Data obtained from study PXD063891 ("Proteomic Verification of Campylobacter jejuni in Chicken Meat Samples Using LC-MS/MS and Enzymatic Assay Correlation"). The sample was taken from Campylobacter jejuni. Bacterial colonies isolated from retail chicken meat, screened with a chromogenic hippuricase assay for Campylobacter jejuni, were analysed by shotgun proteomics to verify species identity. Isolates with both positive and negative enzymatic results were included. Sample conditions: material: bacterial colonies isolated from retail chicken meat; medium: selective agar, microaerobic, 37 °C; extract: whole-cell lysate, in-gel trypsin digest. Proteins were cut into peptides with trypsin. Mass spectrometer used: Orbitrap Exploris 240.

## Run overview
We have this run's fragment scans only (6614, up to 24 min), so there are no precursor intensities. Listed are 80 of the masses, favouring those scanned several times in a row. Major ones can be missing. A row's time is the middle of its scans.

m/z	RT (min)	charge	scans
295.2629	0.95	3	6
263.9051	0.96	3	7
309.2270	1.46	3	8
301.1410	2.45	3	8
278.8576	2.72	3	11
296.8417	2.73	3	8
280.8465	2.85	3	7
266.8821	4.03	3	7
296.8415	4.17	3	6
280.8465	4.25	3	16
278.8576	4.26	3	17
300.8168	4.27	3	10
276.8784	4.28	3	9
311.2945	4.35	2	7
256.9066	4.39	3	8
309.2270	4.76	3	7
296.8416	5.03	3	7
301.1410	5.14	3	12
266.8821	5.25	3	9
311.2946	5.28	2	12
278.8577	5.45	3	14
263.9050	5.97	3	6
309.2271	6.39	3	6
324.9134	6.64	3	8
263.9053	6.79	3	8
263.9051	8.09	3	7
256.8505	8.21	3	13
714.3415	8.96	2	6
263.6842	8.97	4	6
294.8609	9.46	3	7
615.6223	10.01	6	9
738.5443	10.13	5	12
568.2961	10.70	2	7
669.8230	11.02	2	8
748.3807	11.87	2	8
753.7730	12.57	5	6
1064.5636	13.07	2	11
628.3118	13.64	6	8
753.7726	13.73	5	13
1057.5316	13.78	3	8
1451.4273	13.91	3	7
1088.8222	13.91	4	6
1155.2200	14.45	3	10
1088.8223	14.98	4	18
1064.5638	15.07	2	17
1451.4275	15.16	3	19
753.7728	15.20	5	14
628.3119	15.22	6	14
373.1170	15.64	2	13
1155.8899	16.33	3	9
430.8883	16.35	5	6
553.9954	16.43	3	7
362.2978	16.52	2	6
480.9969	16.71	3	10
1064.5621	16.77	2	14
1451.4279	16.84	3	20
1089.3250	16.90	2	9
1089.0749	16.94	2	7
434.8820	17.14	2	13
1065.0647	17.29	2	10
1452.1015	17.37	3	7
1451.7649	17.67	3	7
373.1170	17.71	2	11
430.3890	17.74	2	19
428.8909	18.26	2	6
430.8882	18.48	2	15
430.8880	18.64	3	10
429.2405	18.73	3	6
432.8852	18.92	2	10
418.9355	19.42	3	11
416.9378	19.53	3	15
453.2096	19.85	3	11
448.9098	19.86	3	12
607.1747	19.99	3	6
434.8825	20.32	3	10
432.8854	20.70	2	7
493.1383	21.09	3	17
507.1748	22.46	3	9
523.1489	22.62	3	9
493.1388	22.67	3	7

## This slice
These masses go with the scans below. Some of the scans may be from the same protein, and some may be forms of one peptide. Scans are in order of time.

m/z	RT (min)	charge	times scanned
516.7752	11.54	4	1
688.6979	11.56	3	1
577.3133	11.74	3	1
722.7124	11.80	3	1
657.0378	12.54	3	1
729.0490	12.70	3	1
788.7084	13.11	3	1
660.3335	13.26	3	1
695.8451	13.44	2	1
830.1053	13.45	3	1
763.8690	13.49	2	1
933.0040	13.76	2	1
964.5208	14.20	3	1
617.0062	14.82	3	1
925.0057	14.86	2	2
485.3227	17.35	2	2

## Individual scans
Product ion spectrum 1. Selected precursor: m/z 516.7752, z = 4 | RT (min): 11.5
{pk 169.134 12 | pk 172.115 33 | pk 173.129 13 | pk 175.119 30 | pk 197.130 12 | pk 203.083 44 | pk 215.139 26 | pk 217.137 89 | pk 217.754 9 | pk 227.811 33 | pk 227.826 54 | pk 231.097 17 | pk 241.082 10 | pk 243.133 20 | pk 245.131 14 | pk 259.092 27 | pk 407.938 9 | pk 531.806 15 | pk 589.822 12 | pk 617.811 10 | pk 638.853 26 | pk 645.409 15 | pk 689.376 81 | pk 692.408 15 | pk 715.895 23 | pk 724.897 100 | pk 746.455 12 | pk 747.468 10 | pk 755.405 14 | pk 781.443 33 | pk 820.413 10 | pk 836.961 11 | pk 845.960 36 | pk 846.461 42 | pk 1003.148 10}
Assignments: 175.119 is y1, 692.408 is y5, 531.806 is y8++, 638.853 is y10++, 689.376 is y11++, 724.897 is y12++, 781.443 is y13++, 845.960 is y14++, 245.131 is b2, 715.895 is y12-H2O++, 836.961 is y14-H2O++, 217.137 is a2, 215.139 is internal LE-CO, 231.097 is internal EE-CO, 241.082 is internal EE-H2O, 243.133 is internal LE, 259.092 is internal EE, 846.461 is y14++ 13C
Top hit: MLEEIATVDRVDEFIKR
Estimated probability: 99%
Protein: Citrate synthase (GRO02_06720, A0A6F9MVU7)

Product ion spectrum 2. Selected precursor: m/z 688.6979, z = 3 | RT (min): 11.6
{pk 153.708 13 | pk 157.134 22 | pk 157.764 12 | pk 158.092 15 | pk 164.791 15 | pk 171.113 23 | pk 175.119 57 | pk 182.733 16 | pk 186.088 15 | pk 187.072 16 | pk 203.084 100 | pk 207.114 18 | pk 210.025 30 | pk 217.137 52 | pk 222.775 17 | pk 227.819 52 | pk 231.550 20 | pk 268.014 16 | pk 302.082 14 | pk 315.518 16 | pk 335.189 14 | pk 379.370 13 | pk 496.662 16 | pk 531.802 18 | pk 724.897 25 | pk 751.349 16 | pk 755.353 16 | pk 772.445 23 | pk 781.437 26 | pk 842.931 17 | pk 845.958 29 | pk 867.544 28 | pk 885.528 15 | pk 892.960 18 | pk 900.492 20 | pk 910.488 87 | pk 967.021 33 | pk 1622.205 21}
Same neutral mass as scan 1, at another charge and at about the same time. Shared peaks include scan 1's y1, y8++, y12++, y13++ and y14++.
Assignments: 175.119 is y1, 531.802 is y8++, 724.897 is y12++, 781.437 is y13++, 845.958 is y14++, 910.488 is y15++, 967.021 is y16++, 158.092 is y1-NH3, 217.137 is a2
Top hit: MLEEIATVDRVDEFIKR
Estimated probability: 99%
Protein: Citrate synthase (GRO02_06720, A0A6F9MVU7)

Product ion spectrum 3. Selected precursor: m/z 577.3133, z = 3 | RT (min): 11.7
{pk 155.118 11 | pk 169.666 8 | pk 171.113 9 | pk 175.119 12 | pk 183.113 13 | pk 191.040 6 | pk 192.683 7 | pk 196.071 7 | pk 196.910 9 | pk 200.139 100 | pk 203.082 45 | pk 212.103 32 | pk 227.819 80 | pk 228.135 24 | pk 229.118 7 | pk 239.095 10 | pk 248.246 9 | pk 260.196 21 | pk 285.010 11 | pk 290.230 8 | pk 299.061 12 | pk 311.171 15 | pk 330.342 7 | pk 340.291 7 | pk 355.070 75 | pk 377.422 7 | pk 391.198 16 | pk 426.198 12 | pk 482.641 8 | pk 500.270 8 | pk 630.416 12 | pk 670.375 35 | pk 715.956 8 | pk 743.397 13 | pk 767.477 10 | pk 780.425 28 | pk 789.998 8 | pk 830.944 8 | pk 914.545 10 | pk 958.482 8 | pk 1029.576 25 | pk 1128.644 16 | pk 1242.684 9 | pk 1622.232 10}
Assignments: 260.196 is y2, 630.416 is y6, 767.477 is y7, 914.545 is y8, 1029.576 is y9, 1128.644 is y10, 1242.684 is y11, 670.375 is y12++, 228.135 is b2, 391.198 is b3, 743.397 is y13-NH3++, 200.139 is a2, 311.171 is internal PNV, 426.198 is internal PNVD
Top hit: NLYPNVDFHSGLILK
Estimated probability: 99%
Protein: Citrate synthase (GRO02_06720, A0A6F9MVU7)

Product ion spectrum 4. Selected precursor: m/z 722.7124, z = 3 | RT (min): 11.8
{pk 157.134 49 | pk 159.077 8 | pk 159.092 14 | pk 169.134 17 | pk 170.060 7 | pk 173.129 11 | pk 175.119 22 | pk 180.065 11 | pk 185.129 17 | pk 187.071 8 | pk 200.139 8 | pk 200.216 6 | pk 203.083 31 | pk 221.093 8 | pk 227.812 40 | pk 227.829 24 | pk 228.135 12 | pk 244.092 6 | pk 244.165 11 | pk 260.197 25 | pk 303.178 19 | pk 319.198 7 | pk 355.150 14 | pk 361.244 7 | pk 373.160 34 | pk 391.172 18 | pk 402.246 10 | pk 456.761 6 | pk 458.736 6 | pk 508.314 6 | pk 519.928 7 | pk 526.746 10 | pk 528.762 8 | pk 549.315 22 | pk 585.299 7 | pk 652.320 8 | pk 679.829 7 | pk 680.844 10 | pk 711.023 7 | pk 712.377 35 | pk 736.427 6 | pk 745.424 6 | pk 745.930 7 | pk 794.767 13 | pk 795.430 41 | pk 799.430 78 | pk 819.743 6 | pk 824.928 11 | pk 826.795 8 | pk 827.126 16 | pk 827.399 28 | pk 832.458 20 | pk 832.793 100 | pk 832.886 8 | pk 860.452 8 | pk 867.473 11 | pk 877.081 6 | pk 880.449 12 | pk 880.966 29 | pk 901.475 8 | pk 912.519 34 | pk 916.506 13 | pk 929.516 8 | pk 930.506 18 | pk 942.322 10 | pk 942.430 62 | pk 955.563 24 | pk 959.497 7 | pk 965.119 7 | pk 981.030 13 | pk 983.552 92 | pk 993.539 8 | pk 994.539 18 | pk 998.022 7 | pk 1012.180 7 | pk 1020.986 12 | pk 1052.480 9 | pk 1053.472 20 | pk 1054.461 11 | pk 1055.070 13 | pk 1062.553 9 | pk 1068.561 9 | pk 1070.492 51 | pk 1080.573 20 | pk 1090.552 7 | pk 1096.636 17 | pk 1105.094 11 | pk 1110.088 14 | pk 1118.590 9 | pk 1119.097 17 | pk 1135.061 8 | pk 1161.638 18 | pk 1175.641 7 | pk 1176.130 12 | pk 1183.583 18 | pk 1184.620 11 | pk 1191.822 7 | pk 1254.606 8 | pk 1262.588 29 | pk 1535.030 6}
Assignments: 175.119 is y1, 303.178 is y2, 402.246 is y3, 549.315 is y4, 712.377 is y5, 827.399 is y6, 942.430 is y7, 1070.492 is y8, 1183.583 is y9, 1254.606 is y10, 799.430 is b7, 912.519 is b8, 456.761 is b8++, 983.552 is b9, 1096.636 is b10, 1052.480 is y8-H2O, 1053.472 is y8-NH3, 526.746 is y8-H2O++, 244.165 is a3, 955.563 is a9
Top hit: VATRIEEIALQDDYFVQR
Estimated probability: 99%
Protein: Citrate synthase (GRO02_06720, A0A6F9MVU7)

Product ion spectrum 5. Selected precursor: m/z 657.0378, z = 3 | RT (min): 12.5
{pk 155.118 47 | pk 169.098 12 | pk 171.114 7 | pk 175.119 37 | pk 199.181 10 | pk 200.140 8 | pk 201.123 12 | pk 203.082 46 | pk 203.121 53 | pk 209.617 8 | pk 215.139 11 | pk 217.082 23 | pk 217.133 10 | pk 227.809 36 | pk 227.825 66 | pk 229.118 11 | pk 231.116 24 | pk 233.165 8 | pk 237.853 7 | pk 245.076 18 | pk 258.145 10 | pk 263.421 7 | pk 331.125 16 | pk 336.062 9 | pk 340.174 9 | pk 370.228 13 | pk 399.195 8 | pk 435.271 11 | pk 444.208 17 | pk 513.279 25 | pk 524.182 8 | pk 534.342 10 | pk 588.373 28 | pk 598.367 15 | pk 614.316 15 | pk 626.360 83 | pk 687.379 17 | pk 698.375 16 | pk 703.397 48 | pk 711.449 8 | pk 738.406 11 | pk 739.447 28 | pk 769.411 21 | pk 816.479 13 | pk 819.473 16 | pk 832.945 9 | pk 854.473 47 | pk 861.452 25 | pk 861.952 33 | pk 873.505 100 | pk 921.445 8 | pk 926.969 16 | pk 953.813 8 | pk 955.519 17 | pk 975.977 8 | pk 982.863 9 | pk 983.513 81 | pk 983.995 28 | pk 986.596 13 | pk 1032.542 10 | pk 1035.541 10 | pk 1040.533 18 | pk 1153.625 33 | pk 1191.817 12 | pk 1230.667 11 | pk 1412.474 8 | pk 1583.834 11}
Assignments: 588.373 is y5, 703.397 is y6, 816.479 is y7, 873.505 is y8, 986.596 is y9, 1230.667 is y11, 513.279 is b4, 626.360 is b5, 739.447 is b6, 370.228 is b6++, 854.473 is b7, 983.513 is b8, 1153.625 is b10, 598.367 is a5, 711.449 is a6, 955.519 is a8, 331.125 is internal DTN, 444.208 is internal IDTN
Top hit: LRDQLIDELGIDTNLIK
Estimated probability: 99%
Protein: Citrate synthase (GRO02_06720, A0A6F9MVU7)

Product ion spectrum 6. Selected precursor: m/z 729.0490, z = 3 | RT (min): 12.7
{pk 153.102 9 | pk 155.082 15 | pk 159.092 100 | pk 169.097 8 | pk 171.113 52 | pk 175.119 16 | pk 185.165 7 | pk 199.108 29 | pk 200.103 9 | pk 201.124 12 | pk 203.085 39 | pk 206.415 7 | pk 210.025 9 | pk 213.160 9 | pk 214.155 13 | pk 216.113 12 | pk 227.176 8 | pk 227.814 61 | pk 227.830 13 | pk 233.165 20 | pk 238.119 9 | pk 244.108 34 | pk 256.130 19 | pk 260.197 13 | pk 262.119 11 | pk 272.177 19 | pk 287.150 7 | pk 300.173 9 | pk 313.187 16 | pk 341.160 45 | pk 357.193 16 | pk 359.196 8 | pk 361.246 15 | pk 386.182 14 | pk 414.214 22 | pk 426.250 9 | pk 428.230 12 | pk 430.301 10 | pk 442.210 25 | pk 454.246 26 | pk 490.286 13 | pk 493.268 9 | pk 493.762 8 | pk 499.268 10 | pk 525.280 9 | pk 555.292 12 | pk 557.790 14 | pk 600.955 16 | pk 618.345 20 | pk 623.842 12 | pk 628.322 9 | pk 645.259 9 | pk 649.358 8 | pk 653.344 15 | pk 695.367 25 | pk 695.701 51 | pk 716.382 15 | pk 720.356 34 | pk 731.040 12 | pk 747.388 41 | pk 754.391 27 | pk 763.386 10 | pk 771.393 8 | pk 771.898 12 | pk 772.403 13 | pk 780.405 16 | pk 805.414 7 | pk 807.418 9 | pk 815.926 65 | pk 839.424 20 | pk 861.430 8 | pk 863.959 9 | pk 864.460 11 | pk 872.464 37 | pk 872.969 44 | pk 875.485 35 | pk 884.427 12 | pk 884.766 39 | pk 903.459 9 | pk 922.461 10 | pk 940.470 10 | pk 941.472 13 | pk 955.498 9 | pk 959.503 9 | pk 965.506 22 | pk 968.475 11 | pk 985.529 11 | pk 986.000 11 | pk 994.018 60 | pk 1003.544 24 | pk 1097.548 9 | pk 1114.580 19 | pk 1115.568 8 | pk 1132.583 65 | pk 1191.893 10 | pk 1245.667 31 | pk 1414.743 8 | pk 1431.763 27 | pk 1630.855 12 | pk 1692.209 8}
Assignments: 260.197 is y2, 361.246 is y3, 490.286 is y4, 618.345 is y5, 747.388 is y6, 875.485 is y7, 1003.544 is y8, 1132.583 is y9, 1245.667 is y10, 1431.763 is y11, 716.382 is y11++, 780.405 is y12++, 1630.855 is y13, 815.926 is y13++, 872.464 is y14++, 965.506 is y15++, 994.018 is y16++, 695.367 is y17+++, 199.108 is b2, 256.130 is b3, 442.210 is b4, 555.292 is b5, 754.391 is b7, 940.470 is b8, 985.529 is y8-H2O, 493.268 is y8-H2O++, 493.762 is y8-NH3++, 1114.580 is y9-H2O, 1115.568 is y9-NH3, 557.790 is y9-H2O++, 771.393 is y12-H2O++, 771.898 is y12-NH3++, 807.418 is y13-NH3++, 863.959 is y14-NH3++, 238.119 is b3-H2O, 922.461 is b8-H2O, 839.424 is b14-H2O++, 171.113 is a2, 414.214 is a4, 155.082 is internal PG, 200.103 is internal AQ, 216.113 is internal GW-CO, 244.108 is internal GW, 272.177 is internal WI-CO, 300.173 is internal WI, 313.187 is internal IAQ, 341.160 is internal PGW, 357.193 is internal GWI, 386.182 is internal AQW, 428.230 is internal QWI, 454.246 is internal PGWI, 499.268 is internal WIAQ, 525.280 is internal PGWIA, 653.344 is internal PGWIAQ, 159.092 is immonium W, 695.701 is y17+++ 13C, 772.403 is y12-NH3++ 13C, 864.460 is y14-NH3++ 13C, 872.969 is y14++ 13C
Top hit: TPGWIAQWIEQKEQETLK
Estimated probability: 99%
Protein: a variant or close relative of Citrate synthase (GRO02_06720, A0A6F9MVU7)

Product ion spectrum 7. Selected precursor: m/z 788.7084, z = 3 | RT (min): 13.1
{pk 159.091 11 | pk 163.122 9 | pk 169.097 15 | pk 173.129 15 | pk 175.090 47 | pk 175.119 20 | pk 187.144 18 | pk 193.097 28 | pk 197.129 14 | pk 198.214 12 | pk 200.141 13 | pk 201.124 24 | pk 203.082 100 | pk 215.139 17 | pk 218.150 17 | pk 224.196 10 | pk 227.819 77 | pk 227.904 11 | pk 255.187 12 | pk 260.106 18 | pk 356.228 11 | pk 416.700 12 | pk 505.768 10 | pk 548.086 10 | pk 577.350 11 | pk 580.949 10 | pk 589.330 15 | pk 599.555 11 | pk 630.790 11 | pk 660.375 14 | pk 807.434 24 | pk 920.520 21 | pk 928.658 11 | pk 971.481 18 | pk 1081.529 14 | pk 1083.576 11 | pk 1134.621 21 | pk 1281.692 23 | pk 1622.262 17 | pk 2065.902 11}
Assignments: 218.150 is y2, 589.330 is y5, 660.375 is y6, 807.434 is y7, 920.520 is y8, 1134.621 is y10, 1281.692 is y11, 971.481 is y17++, 1081.529 is y19++, 203.082 is b2, 260.106 is b3, 200.141 is y2-H2O, 201.124 is y2-NH3, 175.090 is a2, 187.144 is internal TL-CO, 197.129 is internal TL-H2O, 215.139 is internal TL
Top hit: AMGYSEDDTLFDVLFANKEAK
Estimated probability: 99%
Protein: Periplasmic nitrate reductase (napA, Q9PPD9)

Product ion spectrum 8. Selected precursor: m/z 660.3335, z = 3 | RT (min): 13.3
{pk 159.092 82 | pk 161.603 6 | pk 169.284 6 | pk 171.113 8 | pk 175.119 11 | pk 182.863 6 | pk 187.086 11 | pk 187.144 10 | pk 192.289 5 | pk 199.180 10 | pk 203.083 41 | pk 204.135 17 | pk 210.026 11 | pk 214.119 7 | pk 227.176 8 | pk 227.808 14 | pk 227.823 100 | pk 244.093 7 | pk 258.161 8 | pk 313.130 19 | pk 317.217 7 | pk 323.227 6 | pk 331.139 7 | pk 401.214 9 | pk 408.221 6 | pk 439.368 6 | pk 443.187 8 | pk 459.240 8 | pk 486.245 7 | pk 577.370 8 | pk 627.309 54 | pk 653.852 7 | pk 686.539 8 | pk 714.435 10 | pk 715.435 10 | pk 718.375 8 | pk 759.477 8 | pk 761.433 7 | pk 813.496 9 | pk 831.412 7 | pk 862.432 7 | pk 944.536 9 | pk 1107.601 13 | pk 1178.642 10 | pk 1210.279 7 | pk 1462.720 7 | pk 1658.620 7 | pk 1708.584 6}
Assignments: 204.135 is y2, 317.217 is y3, 577.370 is y5, 714.435 is y6, 813.496 is y7, 944.536 is y8, 1107.601 is y9, 1178.642 is y10, 653.852 is y11++, 718.375 is y12++, 331.139 is b3, 313.130 is b3-H2O, 443.187 is internal NEQA, 159.092 is immonium W
Top hit: GSWVNEQAYMVHFLLGK
Estimated probability: 99%
Protein: Periplasmic nitrate reductase (napA, Q9PPD9)

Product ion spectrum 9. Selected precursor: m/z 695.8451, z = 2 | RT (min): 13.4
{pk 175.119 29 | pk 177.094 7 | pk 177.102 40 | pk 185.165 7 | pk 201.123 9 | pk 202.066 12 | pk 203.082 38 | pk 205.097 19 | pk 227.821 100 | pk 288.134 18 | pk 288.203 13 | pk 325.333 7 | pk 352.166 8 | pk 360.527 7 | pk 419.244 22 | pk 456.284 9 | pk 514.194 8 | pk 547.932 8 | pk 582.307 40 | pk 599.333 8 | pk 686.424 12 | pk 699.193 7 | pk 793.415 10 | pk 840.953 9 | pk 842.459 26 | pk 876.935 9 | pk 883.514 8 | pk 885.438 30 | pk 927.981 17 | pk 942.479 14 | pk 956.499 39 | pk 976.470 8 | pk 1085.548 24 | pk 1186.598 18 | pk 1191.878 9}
Assignments: 175.119 is y1, 288.203 is y2, 419.244 is y3, 582.307 is y4, 842.459 is y6, 956.499 is y7, 1085.548 is y8, 1186.598 is y9, 205.097 is b2, 288.134 is b3-H2O, 177.102 is a2
Top hit: GFTENFLYMLR
Estimated probability: 99%
Protein: Citrate synthase (GRO02_06720, A0A6F9MVU7)

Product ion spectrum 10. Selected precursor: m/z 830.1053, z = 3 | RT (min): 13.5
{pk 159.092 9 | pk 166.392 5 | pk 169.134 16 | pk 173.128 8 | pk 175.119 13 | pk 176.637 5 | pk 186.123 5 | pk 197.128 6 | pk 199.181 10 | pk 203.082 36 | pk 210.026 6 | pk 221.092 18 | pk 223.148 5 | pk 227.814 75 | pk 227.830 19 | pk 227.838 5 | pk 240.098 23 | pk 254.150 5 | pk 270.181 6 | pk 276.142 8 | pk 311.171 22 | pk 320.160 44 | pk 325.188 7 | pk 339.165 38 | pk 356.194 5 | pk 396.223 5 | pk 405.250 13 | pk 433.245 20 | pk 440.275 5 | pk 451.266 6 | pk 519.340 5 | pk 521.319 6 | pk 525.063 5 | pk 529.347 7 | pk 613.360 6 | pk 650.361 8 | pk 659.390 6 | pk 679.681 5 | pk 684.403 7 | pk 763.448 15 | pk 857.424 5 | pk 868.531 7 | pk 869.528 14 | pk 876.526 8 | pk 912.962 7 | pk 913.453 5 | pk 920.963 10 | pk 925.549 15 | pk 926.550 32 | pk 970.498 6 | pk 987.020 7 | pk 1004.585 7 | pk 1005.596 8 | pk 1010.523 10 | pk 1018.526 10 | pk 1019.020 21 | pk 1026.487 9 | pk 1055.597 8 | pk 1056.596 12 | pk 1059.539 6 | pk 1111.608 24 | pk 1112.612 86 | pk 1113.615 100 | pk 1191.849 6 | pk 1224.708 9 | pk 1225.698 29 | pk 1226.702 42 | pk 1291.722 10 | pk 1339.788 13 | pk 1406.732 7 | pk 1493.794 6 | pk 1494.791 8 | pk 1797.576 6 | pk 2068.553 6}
Assignments: 175.119 is y1, 521.319 is y4, 650.361 is y5, 763.448 is y6, 876.526 is y7, 1004.585 is y8, 1291.722 is y10, 1406.732 is y11, 1493.794 is y12, 1010.523 is y18++, 356.194 is b3, 240.098 is b2-NH3, 339.165 is b3-NH3, 451.266 is b4-H2O, 159.092 is immonium W, 1005.596 is y8 13C, 1494.791 is y12 13C
Top hit: QQVLPVGAAMSDTWQILEFAKR
Estimated probability: 99%
Protein: Periplasmic nitrate reductase (napA, Q9PPD9)

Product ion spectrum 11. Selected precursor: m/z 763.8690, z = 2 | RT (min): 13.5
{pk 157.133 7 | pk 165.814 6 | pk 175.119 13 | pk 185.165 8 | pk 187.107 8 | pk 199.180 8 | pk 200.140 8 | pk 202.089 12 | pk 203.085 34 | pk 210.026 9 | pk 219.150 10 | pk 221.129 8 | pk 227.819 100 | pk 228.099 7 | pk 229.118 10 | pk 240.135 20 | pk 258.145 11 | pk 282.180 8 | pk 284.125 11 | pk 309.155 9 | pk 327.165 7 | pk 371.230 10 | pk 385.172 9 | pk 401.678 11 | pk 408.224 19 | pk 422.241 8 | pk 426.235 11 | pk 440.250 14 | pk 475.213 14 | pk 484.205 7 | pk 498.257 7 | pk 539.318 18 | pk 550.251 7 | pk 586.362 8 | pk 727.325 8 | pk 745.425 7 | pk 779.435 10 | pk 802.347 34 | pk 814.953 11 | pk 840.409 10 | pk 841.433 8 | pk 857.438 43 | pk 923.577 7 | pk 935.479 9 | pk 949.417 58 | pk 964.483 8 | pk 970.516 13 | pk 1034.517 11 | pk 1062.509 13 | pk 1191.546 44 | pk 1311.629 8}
Assignments: 802.347 is b8, 401.678 is b8++, 949.417 is b9, 475.213 is b9++, 1062.509 is b10, 1191.546 is b11
Top hit: RGDAAEMAFIEFVA
Estimated probability: 60%
Close rivals: something else 40%
Protein: Large ribosomal subunit protein bL17 (rplQ, Q0P832), if the peptide is right

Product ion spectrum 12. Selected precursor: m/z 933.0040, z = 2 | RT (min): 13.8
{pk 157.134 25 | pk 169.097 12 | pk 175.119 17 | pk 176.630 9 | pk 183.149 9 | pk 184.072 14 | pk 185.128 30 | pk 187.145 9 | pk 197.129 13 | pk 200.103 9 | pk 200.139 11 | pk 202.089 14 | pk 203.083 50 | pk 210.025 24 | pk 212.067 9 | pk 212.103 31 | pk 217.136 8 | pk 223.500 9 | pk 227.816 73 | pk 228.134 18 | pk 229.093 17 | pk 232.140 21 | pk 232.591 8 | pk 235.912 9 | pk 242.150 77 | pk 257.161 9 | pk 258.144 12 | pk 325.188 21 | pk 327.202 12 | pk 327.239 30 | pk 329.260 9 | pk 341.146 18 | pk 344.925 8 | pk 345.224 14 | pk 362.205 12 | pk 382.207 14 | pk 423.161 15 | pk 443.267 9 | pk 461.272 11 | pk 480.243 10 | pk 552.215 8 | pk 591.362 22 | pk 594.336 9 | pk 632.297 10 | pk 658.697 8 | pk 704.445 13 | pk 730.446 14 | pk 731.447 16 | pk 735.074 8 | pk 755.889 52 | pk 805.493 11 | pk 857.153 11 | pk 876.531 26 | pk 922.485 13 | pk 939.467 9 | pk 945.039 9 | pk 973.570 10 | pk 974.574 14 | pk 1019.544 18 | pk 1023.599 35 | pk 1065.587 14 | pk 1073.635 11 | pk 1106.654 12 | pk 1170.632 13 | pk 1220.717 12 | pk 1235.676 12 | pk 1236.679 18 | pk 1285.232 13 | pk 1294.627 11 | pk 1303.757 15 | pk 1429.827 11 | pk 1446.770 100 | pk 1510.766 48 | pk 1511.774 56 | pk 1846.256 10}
Assignments: 175.119 is y1, 232.140 is y2, 345.224 is y3, 591.362 is y5, 704.445 is y6, 805.493 is y7, 876.531 is y8, 1023.599 is y9, 1170.632 is y10, 1510.766 is y13, 755.889 is y13++, 185.128 is b2, 242.150 is b3, 1235.676 is y11-CH4SO, 1446.770 is y13-CH4SO, 157.134 is a2, 325.188 is internal IPN, 341.146 is internal PNE, 362.205 is internal TLF, 382.207 is internal GIPN, 461.272 is internal TLFV, 1236.679 is y11-CH4SO 13C, 1511.774 is y13 13C
Top hit: ALGIPNEM[+15.9949]FATLFVIGR
Estimated probability: 99%
Protein: Citrate synthase (GRO02_06720, A0A6F9MVU7)

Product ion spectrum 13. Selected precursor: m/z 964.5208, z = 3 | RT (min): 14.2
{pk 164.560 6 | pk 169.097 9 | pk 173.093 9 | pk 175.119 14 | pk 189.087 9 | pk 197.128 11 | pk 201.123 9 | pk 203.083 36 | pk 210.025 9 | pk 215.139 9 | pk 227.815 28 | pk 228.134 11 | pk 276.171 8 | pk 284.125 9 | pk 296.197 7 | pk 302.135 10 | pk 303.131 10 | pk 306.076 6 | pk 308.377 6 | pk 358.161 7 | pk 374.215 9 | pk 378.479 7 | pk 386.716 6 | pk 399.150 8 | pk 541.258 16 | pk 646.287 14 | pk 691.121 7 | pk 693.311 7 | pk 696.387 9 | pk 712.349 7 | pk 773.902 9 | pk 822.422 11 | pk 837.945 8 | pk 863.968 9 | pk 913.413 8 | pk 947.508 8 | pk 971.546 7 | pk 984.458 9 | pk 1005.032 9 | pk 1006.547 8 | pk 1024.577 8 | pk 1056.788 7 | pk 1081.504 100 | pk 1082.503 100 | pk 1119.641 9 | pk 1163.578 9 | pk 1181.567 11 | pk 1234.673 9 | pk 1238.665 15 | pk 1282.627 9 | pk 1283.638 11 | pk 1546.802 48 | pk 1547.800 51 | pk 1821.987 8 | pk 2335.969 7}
Assignments: 175.119 is y1, 822.422 is y6, 1006.547 is y8, 1119.641 is y9, 1234.673 is y10, 1546.802 is y13, 773.902 is y13++, 837.945 is y14++, 1821.987 is y15, 1024.577 is y17++, 1238.665 is y21++, 189.087 is b2, 303.131 is b3, 358.161 is internal DIE, 541.258 is internal PNTDL, 1547.800 is y13 13C
Top hit: TSNIADIEIIFKPNTDLAIWNYIAR
Estimated probability: 99%
Protein: Periplasmic nitrate reductase (napA, Q9PPD9)

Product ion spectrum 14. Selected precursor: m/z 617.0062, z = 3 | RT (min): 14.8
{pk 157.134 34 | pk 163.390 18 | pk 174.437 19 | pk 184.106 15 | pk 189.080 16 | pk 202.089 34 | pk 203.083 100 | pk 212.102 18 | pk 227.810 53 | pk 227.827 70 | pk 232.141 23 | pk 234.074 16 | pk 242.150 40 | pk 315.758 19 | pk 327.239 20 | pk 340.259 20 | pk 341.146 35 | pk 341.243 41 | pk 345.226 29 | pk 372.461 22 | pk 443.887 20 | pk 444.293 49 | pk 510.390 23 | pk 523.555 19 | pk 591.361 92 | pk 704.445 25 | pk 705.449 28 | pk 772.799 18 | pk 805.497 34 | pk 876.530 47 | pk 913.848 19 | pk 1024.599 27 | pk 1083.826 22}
Against scan 12, this peptide measures about 16.00 Da lighter. Shared peaks include that scan's b3, y2, y3, y5, y6, y7 and y8.
Assignments: 232.141 is y2, 345.226 is y3, 444.293 is y4, 591.361 is y5, 704.445 is y6, 805.497 is y7, 876.530 is y8, 242.150 is b3, 157.134 is a2, 341.146 is internal PNE
Top hit: ALGIPNEMFATLFVIGR
Estimated probability: 99%
Protein: Citrate synthase (GRO02_06720, A0A6F9MVU7)

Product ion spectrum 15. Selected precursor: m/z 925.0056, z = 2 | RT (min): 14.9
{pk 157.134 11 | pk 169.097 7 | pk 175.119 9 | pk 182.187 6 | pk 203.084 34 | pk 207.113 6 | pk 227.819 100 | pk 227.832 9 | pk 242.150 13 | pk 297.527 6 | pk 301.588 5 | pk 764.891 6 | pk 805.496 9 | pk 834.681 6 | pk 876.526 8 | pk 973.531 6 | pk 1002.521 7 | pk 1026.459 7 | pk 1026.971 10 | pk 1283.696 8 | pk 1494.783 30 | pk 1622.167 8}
The same neutral mass as scan 14, at another charge and at about the same time. The peaks in common include scan 14's b3, y7 and y8.
Assignments: 175.119 is y1, 805.496 is y7, 876.526 is y8, 1283.696 is y11, 1494.783 is y13, 242.150 is b3, 157.134 is a2
Top hit: ALGIPNEMFATLFVIGR
Estimated probability: 90%
Protein: Citrate synthase (GRO02_06720, A0A6F9MVU7)

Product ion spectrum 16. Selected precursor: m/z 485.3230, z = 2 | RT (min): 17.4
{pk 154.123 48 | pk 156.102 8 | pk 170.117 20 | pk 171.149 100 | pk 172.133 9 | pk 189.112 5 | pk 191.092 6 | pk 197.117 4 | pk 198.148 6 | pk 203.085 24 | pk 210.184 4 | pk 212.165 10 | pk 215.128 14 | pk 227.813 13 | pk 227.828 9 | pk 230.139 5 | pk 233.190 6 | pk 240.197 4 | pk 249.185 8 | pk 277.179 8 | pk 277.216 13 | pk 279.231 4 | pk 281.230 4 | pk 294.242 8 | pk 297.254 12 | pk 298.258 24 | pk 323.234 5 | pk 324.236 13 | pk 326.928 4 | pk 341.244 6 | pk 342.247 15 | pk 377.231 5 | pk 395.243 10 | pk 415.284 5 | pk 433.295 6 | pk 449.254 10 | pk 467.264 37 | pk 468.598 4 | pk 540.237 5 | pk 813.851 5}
Assignments: no ion series assigned
Top hit: unknown

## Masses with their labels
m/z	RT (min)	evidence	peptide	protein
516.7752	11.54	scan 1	MLEEIATVDRVDEFIKR	Citrate synthase (A0A6F9MVU7)
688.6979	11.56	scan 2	MLEEIATVDRVDEFIKR	Citrate synthase (A0A6F9MVU7)
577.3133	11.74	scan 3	NLYPNVDFHSGLILK	Citrate synthase (A0A6F9MVU7)
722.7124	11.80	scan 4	VATRIEEIALQDDYFVQR	Citrate synthase (A0A6F9MVU7)
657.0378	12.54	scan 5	LRDQLIDELGIDTNLIK	Citrate synthase (A0A6F9MVU7)
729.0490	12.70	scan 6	TPGWIAQWIEQKEQETLK	a variant or close relative of Citrate synthase (A0A6F9MVU7)
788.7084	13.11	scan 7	AMGYSEDDTLFDVLFANKEAK	napA
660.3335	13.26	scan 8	GSWVNEQAYMVHFLLGK	napA
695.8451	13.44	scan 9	GFTENFLYMLR	Citrate synthase (A0A6F9MVU7)
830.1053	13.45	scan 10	QQVLPVGAAMSDTWQILEFAKR	napA
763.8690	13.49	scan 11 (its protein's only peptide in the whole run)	RGDAAEMAFIEFVA (uncertain)	rplQ, if the peptide is right (rests on one peptide)
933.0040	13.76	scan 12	ALGIPNEM[+15.9949]FATLFVIGR	Citrate synthase (A0A6F9MVU7)
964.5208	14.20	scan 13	TSNIADIEIIFKPNTDLAIWNYIAR	napA
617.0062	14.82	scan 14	ALGIPNEMFATLFVIGR	Citrate synthase (A0A6F9MVU7)
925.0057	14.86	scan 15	ALGIPNEMFATLFVIGR	Citrate synthase (A0A6F9MVU7)
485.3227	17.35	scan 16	unlabelled	-

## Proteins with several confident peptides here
- Scans 1, 2, 3, 4, 5, 6, 9, 12, 14 and 15: 7 peptides of Citrate synthase (GRO02_06720, A0A6F9MVU7) or of its close relatives.
- Scans 7, 8, 10 and 13: 4 peptides of Periplasmic nitrate reductase (napA, Q9PPD9). These scans cover residues 247-271, 425-441, 591-612 and 639-659 of its 924 residues.